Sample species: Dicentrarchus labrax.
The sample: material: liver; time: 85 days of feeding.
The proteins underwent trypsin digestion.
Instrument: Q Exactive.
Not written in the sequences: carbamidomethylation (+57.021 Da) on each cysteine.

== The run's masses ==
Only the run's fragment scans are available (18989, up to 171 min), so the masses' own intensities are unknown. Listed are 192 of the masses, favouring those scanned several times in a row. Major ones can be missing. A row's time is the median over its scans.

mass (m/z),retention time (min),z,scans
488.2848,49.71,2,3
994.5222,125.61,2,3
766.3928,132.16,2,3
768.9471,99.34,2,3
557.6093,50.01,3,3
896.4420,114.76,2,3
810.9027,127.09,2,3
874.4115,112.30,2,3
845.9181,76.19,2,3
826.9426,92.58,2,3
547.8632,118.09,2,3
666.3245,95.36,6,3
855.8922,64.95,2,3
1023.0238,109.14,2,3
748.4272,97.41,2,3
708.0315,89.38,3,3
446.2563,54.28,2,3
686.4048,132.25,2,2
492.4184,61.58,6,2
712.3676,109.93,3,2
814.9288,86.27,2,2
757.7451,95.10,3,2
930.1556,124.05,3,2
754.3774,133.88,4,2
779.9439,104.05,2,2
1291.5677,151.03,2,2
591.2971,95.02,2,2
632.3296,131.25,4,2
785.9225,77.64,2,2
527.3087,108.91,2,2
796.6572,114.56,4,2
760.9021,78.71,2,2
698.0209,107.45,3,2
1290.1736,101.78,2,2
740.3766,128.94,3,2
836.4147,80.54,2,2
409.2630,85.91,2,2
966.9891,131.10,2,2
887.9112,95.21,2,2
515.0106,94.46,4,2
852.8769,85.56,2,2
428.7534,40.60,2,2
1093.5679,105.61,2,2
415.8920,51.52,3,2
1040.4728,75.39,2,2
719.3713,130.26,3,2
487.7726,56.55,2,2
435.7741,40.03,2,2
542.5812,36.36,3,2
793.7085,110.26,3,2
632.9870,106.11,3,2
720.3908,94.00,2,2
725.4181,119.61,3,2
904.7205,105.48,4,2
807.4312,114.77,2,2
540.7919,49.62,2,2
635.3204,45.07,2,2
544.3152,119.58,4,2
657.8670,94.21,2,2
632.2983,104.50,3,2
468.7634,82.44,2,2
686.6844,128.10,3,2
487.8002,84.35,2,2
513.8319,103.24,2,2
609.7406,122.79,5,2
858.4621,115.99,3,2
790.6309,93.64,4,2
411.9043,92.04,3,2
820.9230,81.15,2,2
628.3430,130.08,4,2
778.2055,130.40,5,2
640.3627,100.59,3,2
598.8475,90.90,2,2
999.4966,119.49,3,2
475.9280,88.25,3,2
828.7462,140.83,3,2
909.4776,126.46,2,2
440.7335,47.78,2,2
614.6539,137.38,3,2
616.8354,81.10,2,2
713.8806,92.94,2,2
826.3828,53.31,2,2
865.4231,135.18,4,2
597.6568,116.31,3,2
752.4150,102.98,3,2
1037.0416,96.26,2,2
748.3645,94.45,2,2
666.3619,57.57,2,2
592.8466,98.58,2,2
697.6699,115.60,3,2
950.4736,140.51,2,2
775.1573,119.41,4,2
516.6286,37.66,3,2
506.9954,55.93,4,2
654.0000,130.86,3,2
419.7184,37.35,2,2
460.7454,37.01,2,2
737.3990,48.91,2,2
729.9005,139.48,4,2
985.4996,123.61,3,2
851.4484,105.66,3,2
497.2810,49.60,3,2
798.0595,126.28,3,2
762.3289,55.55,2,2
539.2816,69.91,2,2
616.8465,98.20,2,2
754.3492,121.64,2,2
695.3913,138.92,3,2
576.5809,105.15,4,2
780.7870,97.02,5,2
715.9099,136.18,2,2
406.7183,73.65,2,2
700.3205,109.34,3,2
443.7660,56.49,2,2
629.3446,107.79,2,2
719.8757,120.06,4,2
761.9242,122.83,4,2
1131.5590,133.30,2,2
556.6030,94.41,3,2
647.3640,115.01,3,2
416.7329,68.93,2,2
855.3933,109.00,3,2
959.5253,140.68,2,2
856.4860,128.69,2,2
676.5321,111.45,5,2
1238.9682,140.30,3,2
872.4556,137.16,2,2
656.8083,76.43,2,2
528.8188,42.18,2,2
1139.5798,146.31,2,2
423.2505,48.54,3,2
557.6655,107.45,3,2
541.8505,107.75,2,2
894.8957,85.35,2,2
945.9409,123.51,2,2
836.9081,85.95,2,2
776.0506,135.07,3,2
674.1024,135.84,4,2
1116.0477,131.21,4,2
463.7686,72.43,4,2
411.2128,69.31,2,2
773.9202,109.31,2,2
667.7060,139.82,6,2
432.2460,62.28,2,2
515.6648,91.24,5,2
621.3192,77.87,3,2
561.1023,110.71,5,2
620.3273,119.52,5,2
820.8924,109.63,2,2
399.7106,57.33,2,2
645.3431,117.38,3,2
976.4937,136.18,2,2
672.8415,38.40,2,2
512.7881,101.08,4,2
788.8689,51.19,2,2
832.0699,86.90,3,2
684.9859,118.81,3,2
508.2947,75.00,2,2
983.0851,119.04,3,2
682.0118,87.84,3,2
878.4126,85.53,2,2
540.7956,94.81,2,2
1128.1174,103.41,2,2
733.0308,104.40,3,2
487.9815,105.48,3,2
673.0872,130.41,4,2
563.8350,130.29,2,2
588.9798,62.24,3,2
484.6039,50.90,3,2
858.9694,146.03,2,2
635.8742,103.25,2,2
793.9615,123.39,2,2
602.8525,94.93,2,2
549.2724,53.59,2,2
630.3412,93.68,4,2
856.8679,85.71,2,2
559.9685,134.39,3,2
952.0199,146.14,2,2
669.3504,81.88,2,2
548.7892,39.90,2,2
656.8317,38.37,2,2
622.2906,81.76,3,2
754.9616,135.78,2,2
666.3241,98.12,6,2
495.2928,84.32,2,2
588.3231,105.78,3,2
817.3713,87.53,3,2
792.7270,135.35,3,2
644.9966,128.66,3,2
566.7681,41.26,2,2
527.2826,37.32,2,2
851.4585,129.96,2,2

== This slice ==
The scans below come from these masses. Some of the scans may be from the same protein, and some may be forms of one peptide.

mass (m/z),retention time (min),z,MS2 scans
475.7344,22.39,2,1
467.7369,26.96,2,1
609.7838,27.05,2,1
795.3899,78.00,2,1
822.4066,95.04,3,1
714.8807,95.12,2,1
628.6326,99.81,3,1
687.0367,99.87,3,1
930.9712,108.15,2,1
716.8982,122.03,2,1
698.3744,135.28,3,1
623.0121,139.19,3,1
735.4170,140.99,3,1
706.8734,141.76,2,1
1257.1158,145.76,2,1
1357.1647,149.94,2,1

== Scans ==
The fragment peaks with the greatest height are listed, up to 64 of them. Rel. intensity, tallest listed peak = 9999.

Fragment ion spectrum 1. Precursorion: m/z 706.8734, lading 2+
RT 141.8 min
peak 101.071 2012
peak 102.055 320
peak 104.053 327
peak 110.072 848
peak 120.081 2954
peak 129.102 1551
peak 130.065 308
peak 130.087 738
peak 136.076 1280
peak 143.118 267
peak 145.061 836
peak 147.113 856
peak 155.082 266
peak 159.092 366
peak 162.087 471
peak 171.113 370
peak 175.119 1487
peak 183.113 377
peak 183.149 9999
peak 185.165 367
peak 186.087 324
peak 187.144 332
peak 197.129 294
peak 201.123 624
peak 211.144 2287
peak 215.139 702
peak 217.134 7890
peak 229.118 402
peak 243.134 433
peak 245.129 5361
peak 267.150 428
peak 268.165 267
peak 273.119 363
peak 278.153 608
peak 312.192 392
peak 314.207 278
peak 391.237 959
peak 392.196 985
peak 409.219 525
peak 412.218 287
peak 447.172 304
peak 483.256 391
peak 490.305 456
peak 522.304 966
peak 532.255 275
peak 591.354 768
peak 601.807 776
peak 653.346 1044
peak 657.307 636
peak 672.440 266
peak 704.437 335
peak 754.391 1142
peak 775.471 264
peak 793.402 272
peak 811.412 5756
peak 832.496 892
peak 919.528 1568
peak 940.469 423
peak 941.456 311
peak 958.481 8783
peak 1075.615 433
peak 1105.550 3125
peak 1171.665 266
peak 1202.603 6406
Candidate sequences:
1) PIPFFGTMLAYR (prob. 99%)
Source protein: Cytochrome P450 3A (A0EPJ8)
Peak annotations: 175.119 y1+, 409.219 y3+, 522.304 y4+, 653.346 y5+, 754.391 y6+, 811.412 y7+, 958.481 y8+, 1105.550 y9+, 1202.603 y10+, 601.807 y10++, 211.144 b2+, 392.196 y3-NH3+, 793.402 y7-H2O+, 940.469 y8-H2O+, 941.456 y8-NH3+, 183.149 a2+, 217.134 int(PF-CO), 245.129 int(PF), 104.053 M immonium, 120.081 F immonium, 136.076 Y immonium

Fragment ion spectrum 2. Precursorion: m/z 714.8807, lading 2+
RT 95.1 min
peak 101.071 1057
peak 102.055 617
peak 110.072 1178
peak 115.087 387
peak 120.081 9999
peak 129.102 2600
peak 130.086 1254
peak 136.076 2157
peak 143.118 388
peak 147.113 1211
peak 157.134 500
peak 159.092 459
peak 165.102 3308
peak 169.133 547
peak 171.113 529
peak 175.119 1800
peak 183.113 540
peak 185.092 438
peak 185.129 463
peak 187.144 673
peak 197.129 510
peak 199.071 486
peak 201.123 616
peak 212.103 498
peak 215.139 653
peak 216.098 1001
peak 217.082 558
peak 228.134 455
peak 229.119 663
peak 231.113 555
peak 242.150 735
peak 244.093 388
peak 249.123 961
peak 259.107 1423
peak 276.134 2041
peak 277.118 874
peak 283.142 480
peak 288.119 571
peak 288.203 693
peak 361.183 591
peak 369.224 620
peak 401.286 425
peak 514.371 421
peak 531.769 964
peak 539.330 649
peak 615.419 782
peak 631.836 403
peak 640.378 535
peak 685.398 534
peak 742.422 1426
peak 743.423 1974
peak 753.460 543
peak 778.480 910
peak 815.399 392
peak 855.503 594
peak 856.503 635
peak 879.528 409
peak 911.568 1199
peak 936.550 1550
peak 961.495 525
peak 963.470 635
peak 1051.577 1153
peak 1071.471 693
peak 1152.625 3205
Candidate sequences:
1) SQMESLITGLPPR (prob. 90%)
Source protein: Nucleolar protein 58 (nop58, A0A8C4H7H3)
Peak annotations: 175.119 y1+, 369.224 y3+, 539.330 y5+, 640.378 y6+, 753.460 y7+, 216.098 b2+, 936.550 y9-NH3+, 199.071 b2-NH3+, 101.071 Q immonium, 102.055 E immonium
Apparently also in the isolation window: FQTDGTYTLIIR, charge 2, m/z 714.38; its peaks: 276.134 b2+, 288.203 y2+, 401.286 y3+, 514.371 y4+, 615.419 y5+, 778.480 y6+, 879.528 y7+, 1051.577 y9+, 1152.625 y10+

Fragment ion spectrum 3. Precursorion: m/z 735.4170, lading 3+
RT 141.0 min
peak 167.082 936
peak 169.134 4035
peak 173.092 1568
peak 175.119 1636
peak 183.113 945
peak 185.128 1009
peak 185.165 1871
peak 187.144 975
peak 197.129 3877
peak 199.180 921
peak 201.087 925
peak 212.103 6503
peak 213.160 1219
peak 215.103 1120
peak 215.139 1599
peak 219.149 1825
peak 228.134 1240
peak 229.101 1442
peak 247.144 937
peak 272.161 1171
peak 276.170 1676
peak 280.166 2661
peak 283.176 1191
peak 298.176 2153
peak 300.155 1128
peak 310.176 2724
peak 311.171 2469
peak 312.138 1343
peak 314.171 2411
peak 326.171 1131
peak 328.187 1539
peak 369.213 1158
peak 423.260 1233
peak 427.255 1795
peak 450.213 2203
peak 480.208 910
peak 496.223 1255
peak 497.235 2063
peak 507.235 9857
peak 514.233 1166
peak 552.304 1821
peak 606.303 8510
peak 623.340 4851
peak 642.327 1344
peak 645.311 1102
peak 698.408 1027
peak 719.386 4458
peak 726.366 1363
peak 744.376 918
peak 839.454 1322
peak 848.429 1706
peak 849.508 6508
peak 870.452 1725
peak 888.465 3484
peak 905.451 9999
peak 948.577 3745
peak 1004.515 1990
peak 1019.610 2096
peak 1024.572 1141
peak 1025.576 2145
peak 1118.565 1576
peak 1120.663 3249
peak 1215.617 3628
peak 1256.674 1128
Candidate sequences: unknown

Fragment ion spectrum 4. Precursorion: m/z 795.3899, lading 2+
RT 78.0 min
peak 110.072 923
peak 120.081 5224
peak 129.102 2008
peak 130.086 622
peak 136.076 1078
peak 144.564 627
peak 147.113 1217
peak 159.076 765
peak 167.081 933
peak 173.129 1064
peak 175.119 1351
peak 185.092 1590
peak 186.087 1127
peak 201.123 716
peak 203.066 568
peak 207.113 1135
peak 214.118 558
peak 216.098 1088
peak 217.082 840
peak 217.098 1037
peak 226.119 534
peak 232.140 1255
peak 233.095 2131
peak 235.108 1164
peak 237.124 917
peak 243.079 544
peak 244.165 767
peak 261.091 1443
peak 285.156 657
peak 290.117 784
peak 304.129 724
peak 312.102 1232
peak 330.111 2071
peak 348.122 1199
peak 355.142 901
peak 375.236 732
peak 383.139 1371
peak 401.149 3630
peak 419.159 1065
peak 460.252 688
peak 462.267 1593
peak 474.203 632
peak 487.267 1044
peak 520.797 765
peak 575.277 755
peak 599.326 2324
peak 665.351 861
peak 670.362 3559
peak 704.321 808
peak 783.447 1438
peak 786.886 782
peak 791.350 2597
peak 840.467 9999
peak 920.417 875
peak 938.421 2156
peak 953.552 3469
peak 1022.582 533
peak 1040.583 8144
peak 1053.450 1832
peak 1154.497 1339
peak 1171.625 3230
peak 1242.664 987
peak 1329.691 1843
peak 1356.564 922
Candidate sequences:
1) EMSAMSLGLAHSLSR (prob. 99%)
Source protein: Nucleolar protein 58 (nop58, A0A8C4H7H3)
Peak annotations: 175.119 y1+, 375.236 y3+, 462.267 y4+, 599.326 y5+, 670.362 y6+, 783.447 y7+, 840.467 y8+, 953.552 y9+, 1040.583 y10+, 520.797 y10++, 1171.625 y11+, 1242.664 y12+, 1329.691 y13+, 665.351 y13++, 261.091 b2+, 348.122 b3+, 419.159 b4+, 920.417 b9+, 1022.582 y10-H2O+, 243.079 b2-H2O+, 330.111 b3-H2O+, 401.149 b4-H2O+, 233.095 a2+, 786.886 parent-NH3++, 159.076 int(SA), 173.129 int(SL-CO), 201.123 int(SL), 290.117 int(MSA), 110.072 H immonium

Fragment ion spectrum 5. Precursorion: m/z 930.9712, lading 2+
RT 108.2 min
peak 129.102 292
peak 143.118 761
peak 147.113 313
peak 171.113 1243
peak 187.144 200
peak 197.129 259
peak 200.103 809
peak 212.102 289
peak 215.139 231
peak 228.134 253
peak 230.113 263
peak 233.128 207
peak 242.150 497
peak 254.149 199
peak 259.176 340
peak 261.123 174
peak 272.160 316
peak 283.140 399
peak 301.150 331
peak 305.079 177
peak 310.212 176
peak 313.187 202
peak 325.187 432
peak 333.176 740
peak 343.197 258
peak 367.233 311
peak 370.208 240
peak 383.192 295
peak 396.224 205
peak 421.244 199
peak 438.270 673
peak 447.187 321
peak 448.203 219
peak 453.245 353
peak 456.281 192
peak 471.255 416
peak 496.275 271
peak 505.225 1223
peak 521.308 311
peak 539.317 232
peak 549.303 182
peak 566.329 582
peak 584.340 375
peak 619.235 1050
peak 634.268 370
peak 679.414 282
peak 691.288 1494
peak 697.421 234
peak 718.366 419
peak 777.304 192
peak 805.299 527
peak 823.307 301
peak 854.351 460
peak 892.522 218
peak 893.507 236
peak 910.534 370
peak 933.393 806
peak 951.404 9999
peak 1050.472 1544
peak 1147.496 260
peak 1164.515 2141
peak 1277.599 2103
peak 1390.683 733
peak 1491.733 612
Candidate sequences:
1) GLAQTLLNVPYGEGDGEK (prob. 99%)
Source protein: Arylformamidase (A0A8P4KL81)
Peak annotations: 147.113 y1+, 333.176 y3+, 448.203 y4+, 505.225 y5+, 634.268 y6+, 691.288 y7+, 854.351 y8+, 951.404 y9+, 1050.472 y10+, 1164.515 y11+, 1277.599 y12+, 1390.683 y13+, 1491.733 y14+, 171.113 b2+, 242.150 b3+, 370.208 b4+, 471.255 b5+, 584.340 b6+, 697.421 b7+, 910.534 b9+, 129.102 y1-H2O+, 933.393 y9-H2O+, 1147.496 y11-NH3+, 453.245 b5-H2O+, 566.329 b6-H2O+, 679.414 b7-H2O+, 892.522 b9-H2O+, 893.507 b9-NH3+, 143.118 a2+, 187.144 int(TL-CO), 197.129 int(VP), 200.103 int(AQ), 212.102 int(QT-H2O), 215.139 int(TL), 228.134 int(LN), 230.113 int(QT), 233.128 int(PY-CO), 261.123 int(PY), 283.140 int(AQT-H2O), 301.150 int(AQT), 313.187 int(LAQ), 325.187 int(QTL-H2O), 343.197 int(QTL), 447.187 int(PYGE), 456.281 int(QTLL), 619.235 int(PYGEGD)

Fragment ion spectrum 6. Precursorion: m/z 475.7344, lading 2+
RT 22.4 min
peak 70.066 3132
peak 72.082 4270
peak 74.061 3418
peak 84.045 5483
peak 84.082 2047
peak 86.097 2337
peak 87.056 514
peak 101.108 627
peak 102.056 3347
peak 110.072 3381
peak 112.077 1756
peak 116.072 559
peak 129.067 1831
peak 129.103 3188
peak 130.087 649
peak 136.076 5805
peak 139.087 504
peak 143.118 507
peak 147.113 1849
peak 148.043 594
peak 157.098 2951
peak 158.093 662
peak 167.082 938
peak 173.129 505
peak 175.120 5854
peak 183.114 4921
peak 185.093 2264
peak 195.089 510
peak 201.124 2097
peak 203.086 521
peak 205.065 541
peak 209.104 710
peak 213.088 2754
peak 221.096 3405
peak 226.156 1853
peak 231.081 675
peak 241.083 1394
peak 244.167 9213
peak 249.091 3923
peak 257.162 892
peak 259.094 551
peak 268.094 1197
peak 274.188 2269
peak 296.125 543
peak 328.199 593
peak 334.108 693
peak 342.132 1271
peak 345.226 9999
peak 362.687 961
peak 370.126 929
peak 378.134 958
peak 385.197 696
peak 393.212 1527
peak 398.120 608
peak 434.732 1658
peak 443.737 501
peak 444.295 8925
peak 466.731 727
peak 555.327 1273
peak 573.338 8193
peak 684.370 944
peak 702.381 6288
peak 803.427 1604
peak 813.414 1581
Candidate sequences:
1) M[Oxidation]TEEVAVR (prob. 99%)
Source protein: Arylformamidase (A0A8P4KL81)
Peak annotations: 175.120 y1+, 274.188 y2+, 345.226 y3+, 444.295 y4+, 573.338 y5+, 702.381 y6+, 803.427 y7+, 249.091 b2+, 378.134 b3+, 158.093 y1-NH3+, 257.162 y2-NH3+, 328.199 y3-NH3+, 555.327 y5-H2O+, 684.370 y6-H2O+, 393.212 y7-H2O++, 185.093 b2-CH4SO+, 231.081 b2-H2O+, 221.096 a2+, 443.737 parent-CH4SO++, 466.731 parent-H2O++, 241.083 int(EE-H2O), 259.094 int(EE), 72.082 V immonium, 74.061 T immonium, 84.045 E-H2O immonium, 102.056 E immonium

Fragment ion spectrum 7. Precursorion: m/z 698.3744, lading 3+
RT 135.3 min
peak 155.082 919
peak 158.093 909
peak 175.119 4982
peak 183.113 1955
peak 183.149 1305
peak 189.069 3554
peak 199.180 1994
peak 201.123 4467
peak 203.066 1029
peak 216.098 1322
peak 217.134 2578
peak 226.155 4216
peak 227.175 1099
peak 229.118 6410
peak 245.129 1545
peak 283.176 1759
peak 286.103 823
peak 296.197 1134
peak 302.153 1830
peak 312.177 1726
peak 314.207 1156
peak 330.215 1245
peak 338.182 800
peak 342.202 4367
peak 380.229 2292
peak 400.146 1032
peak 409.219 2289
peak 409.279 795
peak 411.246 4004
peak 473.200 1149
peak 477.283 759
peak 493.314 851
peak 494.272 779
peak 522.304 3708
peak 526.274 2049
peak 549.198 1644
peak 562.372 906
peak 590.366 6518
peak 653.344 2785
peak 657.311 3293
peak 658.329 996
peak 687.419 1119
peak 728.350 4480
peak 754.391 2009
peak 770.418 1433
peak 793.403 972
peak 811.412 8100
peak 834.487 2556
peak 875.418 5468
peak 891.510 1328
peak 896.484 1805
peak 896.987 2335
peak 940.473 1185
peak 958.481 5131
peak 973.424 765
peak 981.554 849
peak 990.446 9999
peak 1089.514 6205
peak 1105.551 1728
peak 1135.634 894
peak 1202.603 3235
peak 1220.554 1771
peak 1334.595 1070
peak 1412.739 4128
Relative to scan 1, the neutral mass is about 680.37 Da heavier. Shared peaks include that scan's y3+, y4+, y5+, y6+, y7+, y8+, y9+ and y10+. Shifted by that mass: that scan's b2+ to 891.510 (b9+ here).
Candidate sequences:
1) MGIPGPKPIPFFGTMLAYR (prob. 99%)
Source protein: Cytochrome P450 3A (A0EPJ8)
Peak annotations: 175.119 y1+, 338.182 y2+, 409.219 y3+, 522.304 y4+, 653.344 y5+, 754.391 y6+, 811.412 y7+, 958.481 y8+, 1105.551 y9+, 1202.603 y10+, 1412.739 y12+, 896.484 y16++, 189.069 b2+, 302.153 b3+, 891.510 b9+, 1135.634 b11+, 158.093 y1-NH3+, 793.403 y7-H2O+, 940.473 y8-H2O+, 283.176 int(GPK), 380.229 int(PGPK), 477.283 int(PGPKP), 590.366 int(PGPKPI), 896.987 y16++ 13C
Apparently also in the isolation window: LDLLSDTNMVDFAMDVHR, charge 3, m/z 698.00; its peaks: 229.118 b2+, 312.177 y2+, 342.202 b3+, 411.246 y3+, 526.274 y4+, 657.311 y5+, 728.350 y6+, 875.418 y7+, 990.446 y8+, 1089.514 y9+, 1220.554 y10+, 1334.595 y11+

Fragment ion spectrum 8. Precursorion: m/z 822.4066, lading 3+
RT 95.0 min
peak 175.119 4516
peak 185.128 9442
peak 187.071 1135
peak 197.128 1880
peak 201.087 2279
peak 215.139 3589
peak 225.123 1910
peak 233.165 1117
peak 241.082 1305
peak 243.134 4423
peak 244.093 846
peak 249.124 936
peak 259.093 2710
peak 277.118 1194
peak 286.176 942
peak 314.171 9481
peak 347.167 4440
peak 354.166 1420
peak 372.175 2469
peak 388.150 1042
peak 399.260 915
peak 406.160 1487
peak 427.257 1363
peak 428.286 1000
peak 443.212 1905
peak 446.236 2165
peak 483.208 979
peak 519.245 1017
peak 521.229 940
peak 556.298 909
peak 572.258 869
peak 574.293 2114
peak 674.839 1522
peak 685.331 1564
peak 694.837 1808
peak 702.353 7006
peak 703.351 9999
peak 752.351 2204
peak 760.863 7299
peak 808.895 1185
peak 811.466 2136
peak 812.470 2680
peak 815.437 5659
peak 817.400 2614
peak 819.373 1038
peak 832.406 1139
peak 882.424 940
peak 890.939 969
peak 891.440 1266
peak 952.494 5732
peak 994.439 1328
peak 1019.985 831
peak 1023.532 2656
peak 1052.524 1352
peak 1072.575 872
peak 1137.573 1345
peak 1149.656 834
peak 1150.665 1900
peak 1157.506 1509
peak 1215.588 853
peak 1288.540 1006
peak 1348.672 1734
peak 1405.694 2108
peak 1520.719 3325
Candidate sequences: no confident match

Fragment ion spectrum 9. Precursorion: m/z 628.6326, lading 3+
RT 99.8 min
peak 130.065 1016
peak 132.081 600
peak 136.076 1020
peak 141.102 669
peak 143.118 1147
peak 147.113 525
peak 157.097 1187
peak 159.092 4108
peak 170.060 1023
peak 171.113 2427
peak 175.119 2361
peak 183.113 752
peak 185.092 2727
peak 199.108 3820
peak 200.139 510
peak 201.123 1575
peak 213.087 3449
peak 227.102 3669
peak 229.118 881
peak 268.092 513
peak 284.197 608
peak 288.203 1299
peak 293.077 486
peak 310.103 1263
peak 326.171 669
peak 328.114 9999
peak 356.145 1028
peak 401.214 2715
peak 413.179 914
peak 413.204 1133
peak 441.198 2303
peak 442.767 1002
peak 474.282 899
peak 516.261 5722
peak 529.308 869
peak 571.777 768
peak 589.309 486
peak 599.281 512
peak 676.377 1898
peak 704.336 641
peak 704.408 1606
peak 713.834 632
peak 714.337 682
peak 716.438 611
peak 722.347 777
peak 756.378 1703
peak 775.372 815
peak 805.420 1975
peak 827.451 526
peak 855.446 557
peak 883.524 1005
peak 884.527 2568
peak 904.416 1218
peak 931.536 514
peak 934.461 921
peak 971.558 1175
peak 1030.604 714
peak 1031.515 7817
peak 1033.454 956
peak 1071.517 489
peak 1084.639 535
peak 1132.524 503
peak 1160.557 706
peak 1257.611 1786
Candidate sequences:
1) DPDLWPEPEEFKPER (prob. 99%)
Source protein: Cytochrome P450 3A (A0EPJ8)
Peak annotations: 175.119 y1+, 401.214 y3+, 529.308 y4+, 676.377 y5+, 805.420 y6+, 934.461 y7+, 1031.515 y8+, 516.261 y8++, 1160.557 y9+, 1257.611 y10+, 722.347 y11++, 213.087 b2+, 328.114 b3+, 441.198 b4+, 571.777 y9-H2O++, 713.834 y11-NH3++, 310.103 b3-H2O+, 185.092 a2+, 413.204 a4+, 199.108 int(PE-CO), 201.123 int(DL-CO), 227.102 int(PE), 229.118 int(DL), 326.171 int(PDL), 356.145 int(EPE), 413.179 int(WPE), 159.092 W immonium, 714.337 y11-NH3++ 13C

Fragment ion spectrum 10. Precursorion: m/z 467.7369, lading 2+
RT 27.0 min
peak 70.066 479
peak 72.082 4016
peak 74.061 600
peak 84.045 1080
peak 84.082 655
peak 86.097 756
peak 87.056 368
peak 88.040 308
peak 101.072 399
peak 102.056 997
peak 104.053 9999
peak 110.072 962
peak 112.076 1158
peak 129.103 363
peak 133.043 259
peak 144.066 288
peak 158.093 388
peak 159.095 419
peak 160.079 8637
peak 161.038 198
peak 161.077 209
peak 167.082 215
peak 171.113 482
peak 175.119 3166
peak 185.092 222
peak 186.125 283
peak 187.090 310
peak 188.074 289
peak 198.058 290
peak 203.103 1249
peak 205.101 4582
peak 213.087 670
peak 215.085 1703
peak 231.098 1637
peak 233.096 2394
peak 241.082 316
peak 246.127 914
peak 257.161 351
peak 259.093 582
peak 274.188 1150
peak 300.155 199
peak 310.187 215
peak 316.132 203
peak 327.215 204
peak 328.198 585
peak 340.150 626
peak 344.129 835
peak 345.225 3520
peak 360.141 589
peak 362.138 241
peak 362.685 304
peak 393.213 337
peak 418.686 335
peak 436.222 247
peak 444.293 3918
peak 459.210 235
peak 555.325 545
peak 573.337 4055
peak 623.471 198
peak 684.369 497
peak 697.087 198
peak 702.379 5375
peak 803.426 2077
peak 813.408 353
Relative to scan 6, the neutral mass is about 16.00 Da lighter. The peaks in common include that scan's y1+, y2+, y3+, y4+, y5+, y6+ and y7+. Shifted by that mass: that scan's b2+ to 233.096, b3+ to 362.138.
Candidate sequences:
1) MTEEVAVR (prob. 99%)
Source protein: Arylformamidase (A0A8P4KL81)
Peak annotations: 175.119 y1+, 274.188 y2+, 345.225 y3+, 444.293 y4+, 573.337 y5+, 702.379 y6+, 803.426 y7+, 233.096 b2+, 362.138 b3+, 158.093 y1-NH3+, 257.161 y2-NH3+, 327.215 y3-H2O+, 328.198 y3-NH3+, 555.325 y5-H2O+, 684.369 y6-H2O+, 393.213 y7-H2O++, 215.085 b2-H2O+, 344.129 b3-H2O+, 205.101 a2+, 171.113 int(VA), 203.103 int(TE-CO), 213.087 int(TE-H2O), 231.098 int(TE), 241.082 int(EE-H2O), 259.093 int(EE), 300.155 int(EVA), 360.141 int(TEE), 459.210 int(TEEV), 72.082 V immonium, 74.061 T immonium, 84.045 E-H2O immonium, 102.056 E immonium, 104.053 M immonium

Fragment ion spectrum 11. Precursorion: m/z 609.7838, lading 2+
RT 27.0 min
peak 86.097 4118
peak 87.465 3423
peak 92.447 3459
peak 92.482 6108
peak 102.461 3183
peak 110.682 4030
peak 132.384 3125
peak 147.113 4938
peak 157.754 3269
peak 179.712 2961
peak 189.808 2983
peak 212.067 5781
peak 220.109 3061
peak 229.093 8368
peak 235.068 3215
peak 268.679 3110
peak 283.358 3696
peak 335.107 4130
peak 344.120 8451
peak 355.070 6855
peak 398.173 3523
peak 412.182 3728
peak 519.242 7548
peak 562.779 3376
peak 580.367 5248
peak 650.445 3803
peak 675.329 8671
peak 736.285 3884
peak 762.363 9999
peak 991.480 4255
Candidate sequences:
1) NNDLSGVEQDK (prob. 99%)
Source protein: Cytochrome P450 3A (A0EPJ8)
Peak annotations: 147.113 y1+, 519.242 y4+, 675.329 y6+, 762.363 y7+, 229.093 b2+, 344.120 b3+, 212.067 b2-NH3+, 86.097 L/I immonium

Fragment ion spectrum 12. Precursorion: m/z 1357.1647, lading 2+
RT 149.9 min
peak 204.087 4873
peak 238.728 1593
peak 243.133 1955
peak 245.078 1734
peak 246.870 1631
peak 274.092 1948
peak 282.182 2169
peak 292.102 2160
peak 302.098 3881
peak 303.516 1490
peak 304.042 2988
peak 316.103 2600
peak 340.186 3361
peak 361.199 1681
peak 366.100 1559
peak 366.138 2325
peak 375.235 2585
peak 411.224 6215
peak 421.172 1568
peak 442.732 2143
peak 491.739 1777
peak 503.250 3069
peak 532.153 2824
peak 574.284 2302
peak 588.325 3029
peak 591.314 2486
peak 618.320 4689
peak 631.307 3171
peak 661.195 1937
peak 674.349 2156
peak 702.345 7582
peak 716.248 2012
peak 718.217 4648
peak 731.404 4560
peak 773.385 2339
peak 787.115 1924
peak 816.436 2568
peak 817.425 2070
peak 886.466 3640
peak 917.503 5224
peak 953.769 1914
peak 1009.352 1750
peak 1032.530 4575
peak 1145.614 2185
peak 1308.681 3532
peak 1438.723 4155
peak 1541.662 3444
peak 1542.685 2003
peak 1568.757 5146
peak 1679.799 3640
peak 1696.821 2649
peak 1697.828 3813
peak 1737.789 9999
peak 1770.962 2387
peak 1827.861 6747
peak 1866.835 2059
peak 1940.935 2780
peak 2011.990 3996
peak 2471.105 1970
Candidate sequences:
1) APIEYQALMQMEYLDSVINESLR (prob. 99%)
Source protein: Cytochrome P450 3A (A0EPJ8)
Peak annotations: 375.235 y3+, 618.320 y5+, 731.404 y6+, 917.503 y8+, 1032.530 y9+, 1145.614 y10+, 1308.681 y11+, 1568.757 y13+, 1696.821 y14+, 1827.861 y15+, 1940.935 y16+, 2011.990 y17+, 282.182 b3+, 411.224 b4+, 574.284 b5+, 702.345 b6+, 773.385 b7+, 886.466 b8+, 1679.799 y14-NH3+, 1866.835 b16-NH3+, 674.349 a6+, 243.133 int(IE), 340.186 int(PIE), 421.172 int(EYQ), 503.250 int(PIEY), 631.307 int(PIEYQ), 1697.828 y14+ 13C

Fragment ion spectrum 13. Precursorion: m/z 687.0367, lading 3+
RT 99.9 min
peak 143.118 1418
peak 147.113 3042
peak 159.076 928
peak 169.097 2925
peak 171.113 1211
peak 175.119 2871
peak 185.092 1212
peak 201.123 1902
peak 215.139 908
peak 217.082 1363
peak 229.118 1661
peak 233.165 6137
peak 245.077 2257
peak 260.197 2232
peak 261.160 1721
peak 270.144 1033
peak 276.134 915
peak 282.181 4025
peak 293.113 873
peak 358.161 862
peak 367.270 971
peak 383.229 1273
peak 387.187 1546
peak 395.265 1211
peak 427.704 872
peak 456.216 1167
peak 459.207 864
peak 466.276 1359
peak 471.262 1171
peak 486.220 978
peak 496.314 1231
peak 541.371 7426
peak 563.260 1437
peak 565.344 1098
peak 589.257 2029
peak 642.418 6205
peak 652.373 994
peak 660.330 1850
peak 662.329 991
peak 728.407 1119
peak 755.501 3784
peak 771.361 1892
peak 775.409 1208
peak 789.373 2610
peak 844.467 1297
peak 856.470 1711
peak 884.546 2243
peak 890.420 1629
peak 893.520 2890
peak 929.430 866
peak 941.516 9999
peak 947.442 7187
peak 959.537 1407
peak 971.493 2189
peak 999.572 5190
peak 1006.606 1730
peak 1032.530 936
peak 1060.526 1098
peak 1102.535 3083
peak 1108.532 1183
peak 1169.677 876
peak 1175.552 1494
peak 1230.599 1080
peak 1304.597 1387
Candidate sequences:
1) ERESSVTTGLDELTPALIK (prob. 99%)
Source protein: Coiled-coil-helix-coiled-coil-helix domain containing 6b (A0A8C4DQD6)
Peak annotations: 147.113 y1+, 260.197 y2+, 541.371 y5+, 642.418 y6+, 755.501 y7+, 884.546 y8+, 999.572 y9+, 1169.677 y11+, 589.257 b5+, 789.373 b7+, 890.420 b8+, 947.442 b9+, 1060.526 b10+, 1175.552 b11+, 1304.597 b12+, 771.361 b7-H2O+, 929.430 b9-H2O+, 1032.530 a10+, 270.144 int(TPA), 282.181 int(PAL), 358.161 int(LDE), 383.229 int(LTPA), 387.187 int(TGLD), 395.265 int(PALI), 459.207 int(DELT)

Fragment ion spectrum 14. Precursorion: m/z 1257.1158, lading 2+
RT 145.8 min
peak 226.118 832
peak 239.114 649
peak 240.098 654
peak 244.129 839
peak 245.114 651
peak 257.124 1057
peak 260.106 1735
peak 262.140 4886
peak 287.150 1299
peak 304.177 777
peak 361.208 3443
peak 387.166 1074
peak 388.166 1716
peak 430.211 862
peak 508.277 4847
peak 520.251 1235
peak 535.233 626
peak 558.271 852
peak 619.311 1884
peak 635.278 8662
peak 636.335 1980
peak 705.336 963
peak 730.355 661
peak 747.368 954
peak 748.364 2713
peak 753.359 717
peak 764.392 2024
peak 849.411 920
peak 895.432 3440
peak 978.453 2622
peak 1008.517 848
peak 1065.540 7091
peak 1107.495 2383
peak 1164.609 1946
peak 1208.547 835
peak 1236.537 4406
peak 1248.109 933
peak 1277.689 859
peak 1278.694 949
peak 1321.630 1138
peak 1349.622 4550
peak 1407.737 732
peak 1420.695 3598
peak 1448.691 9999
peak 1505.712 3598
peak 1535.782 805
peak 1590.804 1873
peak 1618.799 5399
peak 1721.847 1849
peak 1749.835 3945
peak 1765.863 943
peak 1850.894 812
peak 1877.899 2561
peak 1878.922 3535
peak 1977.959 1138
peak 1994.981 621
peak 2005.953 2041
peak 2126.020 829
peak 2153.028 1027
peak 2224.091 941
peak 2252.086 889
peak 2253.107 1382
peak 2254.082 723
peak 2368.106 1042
Candidate sequences:
1) FRSEDITEEELVGLMQQFVDK (prob. 99%)
Source protein: carbonyl reductase (NADPH) (cbr1, A0A1L2DSA5)
Peak annotations: 262.140 y2+, 361.208 y3+, 508.277 y4+, 636.335 y5+, 764.392 y6+, 895.432 y7+, 1008.517 y8+, 1065.540 y9+, 1164.609 y10+, 1277.689 y11+, 1535.782 y13+, 1765.863 y15+, 304.177 b2+, 520.251 b4+, 635.278 b5+, 748.364 b6+, 849.411 b7+, 978.453 b8+, 1107.495 b9+, 1236.537 b10+, 1349.622 b11+, 1448.691 b12+, 1505.712 b13+, 753.359 b13++, 1618.799 b14+, 1749.835 b15+, 1877.899 b16+, 2005.953 b17+, 2153.028 b18+, 2252.086 b19+, 244.129 y2-H2O+, 245.114 y2-NH3+, 619.311 y5-NH3+, 747.368 y6-NH3+, 287.150 b2-NH3+, 730.355 b6-H2O+, 1208.547 a10+, 1321.630 a11+, 1420.695 a12+, 1590.804 a14+, 1721.847 a15+, 1977.959 a17+, 2224.091 a19+, 1248.109 parent-H2O++, 257.124 int(QQ), 260.106 int(MQ), 388.166 int(MQQ), 430.211 int(GLMQ), 535.233 int(MQQF), 1278.694 y11+ 13C, 2253.107 b19+ 13C

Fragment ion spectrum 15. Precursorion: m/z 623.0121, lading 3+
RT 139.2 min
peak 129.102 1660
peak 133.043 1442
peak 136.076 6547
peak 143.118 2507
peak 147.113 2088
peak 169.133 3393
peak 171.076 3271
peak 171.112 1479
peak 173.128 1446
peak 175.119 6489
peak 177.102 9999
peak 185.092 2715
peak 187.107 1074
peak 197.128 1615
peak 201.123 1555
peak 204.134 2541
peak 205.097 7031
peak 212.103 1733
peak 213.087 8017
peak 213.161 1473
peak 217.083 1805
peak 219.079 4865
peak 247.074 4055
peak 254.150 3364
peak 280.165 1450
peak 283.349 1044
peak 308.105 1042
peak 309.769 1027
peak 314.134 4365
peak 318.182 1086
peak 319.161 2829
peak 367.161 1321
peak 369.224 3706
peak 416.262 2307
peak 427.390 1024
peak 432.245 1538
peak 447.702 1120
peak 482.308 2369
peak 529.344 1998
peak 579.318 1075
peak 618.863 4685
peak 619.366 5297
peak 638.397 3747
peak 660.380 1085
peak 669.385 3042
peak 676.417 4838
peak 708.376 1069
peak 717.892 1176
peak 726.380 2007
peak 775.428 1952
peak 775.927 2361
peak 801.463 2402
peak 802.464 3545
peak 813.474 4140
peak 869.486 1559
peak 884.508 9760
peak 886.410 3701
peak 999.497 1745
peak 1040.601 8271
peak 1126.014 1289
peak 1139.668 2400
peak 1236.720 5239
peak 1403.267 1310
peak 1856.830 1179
Candidate sequences:
1) GFIPDTPVGVAHFLLQR (prob. 99%)
Source protein: IQ motif and Sec7 domain ArfGEF 1 (LOC127377773, A0A8C4E8D3)
Peak annotations: 175.119 y1+, 416.262 y3+, 529.344 y4+, 676.417 y5+, 813.474 y6+, 884.508 y7+, 1040.601 y9+, 1139.668 y10+, 1236.720 y11+, 618.863 y11++, 669.385 y12++, 775.428 y14++, 205.097 b2+, 318.182 b3+, 726.380 b14++, 660.380 y12-H2O++, 717.892 y13-H2O++, 177.102 a2+, 143.118 int(VA-CO), 169.133 int(PV-CO), 171.112 int(VA), 185.092 int(PD-CO), 197.128 int(PV), 213.087 int(PD), 217.083 int(DT), 254.150 int(PVG), 314.134 int(PDT), 619.366 y11++ 13C, 775.927 y14++ 13C

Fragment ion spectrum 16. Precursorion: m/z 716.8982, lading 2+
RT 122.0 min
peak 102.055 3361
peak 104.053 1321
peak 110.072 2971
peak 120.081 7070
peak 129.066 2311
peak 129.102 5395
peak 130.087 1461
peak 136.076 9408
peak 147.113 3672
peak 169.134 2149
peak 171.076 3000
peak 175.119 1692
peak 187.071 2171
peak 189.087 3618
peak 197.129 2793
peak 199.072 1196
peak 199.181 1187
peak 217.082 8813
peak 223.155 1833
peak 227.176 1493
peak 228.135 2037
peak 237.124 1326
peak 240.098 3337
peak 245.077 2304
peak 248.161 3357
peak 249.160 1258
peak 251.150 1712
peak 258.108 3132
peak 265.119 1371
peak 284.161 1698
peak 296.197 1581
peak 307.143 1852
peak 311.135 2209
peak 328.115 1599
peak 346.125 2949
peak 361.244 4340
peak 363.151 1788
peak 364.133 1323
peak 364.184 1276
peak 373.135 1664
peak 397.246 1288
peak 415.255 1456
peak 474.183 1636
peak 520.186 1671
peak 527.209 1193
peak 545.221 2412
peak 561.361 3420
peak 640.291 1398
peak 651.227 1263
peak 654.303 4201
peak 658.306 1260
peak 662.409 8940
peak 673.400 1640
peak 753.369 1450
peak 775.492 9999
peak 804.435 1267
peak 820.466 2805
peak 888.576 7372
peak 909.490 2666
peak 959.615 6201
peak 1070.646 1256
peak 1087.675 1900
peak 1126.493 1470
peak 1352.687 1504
Candidate sequences:
1) TDEQALLTSILTK (prob. 99%)
Source protein: Ragulator complex protein LAMTOR1 (lamtor1, A0A8P4GNH6)
Peak annotations: 147.113 y1+, 248.161 y2+, 361.244 y3+, 561.361 y5+, 662.409 y6+, 775.492 y7+, 888.576 y8+, 959.615 y9+, 1087.675 y10+, 217.082 b2+, 346.125 b3+, 474.183 b4+, 545.221 b5+, 658.306 b6+, 129.102 y1-H2O+, 130.087 y1-NH3+, 1070.646 y10-NH3+, 199.072 b2-H2O+, 328.115 b3-H2O+, 527.209 b5-H2O+, 640.291 b6-H2O+, 189.087 a2+, 199.181 int(LL-CO), 227.176 int(LL), 240.098 int(EQ-H2O), 245.077 int(DE), 258.108 int(EQ), 373.135 int(DEQ), 415.255 int(LLTS), 102.055 E immonium

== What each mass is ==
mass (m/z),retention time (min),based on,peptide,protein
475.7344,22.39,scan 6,M[Oxidation]TEEVAVR,Arylformamidase (A0A8P4KL81)
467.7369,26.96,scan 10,MTEEVAVR,Arylformamidase (A0A8P4KL81)
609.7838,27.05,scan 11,NNDLSGVEQDK,Cytochrome P450 3A (A0EPJ8)
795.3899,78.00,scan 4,EMSAMSLGLAHSLSR,nop58
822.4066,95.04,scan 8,unknown,-
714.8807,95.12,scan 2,SQMESLITGLPPR,nop58
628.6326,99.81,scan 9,DPDLWPEPEEFKPER,Cytochrome P450 3A (A0EPJ8)
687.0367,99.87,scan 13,ERESSVTTGLDELTPALIK,Coiled-coil-helix-coiled-coil-helix domain containing 6b (A0A8C4DQD6)
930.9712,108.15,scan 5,GLAQTLLNVPYGEGDGEK,Arylformamidase (A0A8P4KL81)
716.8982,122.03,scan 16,TDEQALLTSILTK,lamtor1
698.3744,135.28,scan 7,MGIPGPKPIPFFGTMLAYR,Cytochrome P450 3A (A0EPJ8)
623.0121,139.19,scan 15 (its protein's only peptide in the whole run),GFIPDTPVGVAHFLLQR,IQ motif and Sec7 domain ArfGEF 1 (A0A8C4E8D3) (rests on one peptide)
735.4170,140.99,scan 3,unknown,-
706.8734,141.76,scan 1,PIPFFGTMLAYR,Cytochrome P450 3A (A0EPJ8)
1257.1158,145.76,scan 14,FRSEDITEEELVGLMQQFVDK,cbr1
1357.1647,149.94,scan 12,APIEYQALMQMEYLDSVINESLR,Cytochrome P450 3A (A0EPJ8)

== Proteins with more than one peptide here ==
- Scans 1, 7, 9, 11 and 12: 5 peptides of Cytochrome P450 3A (A0EPJ8). These scans cover residues 36-54, 281-291, 346-368 and 407-421 of its 504 residues.
- Scans 2 and 4: 2 peptides of Nucleolar protein 58 (nop58, A0A8C4H7H3). These scans cover residues 122-149 of its 540 residues.
- Scans 5, 6 and 10: 2 peptides of Arylformamidase (A0A8P4KL81). These scans cover residues 47-64 and 185-192 of its 276 residues.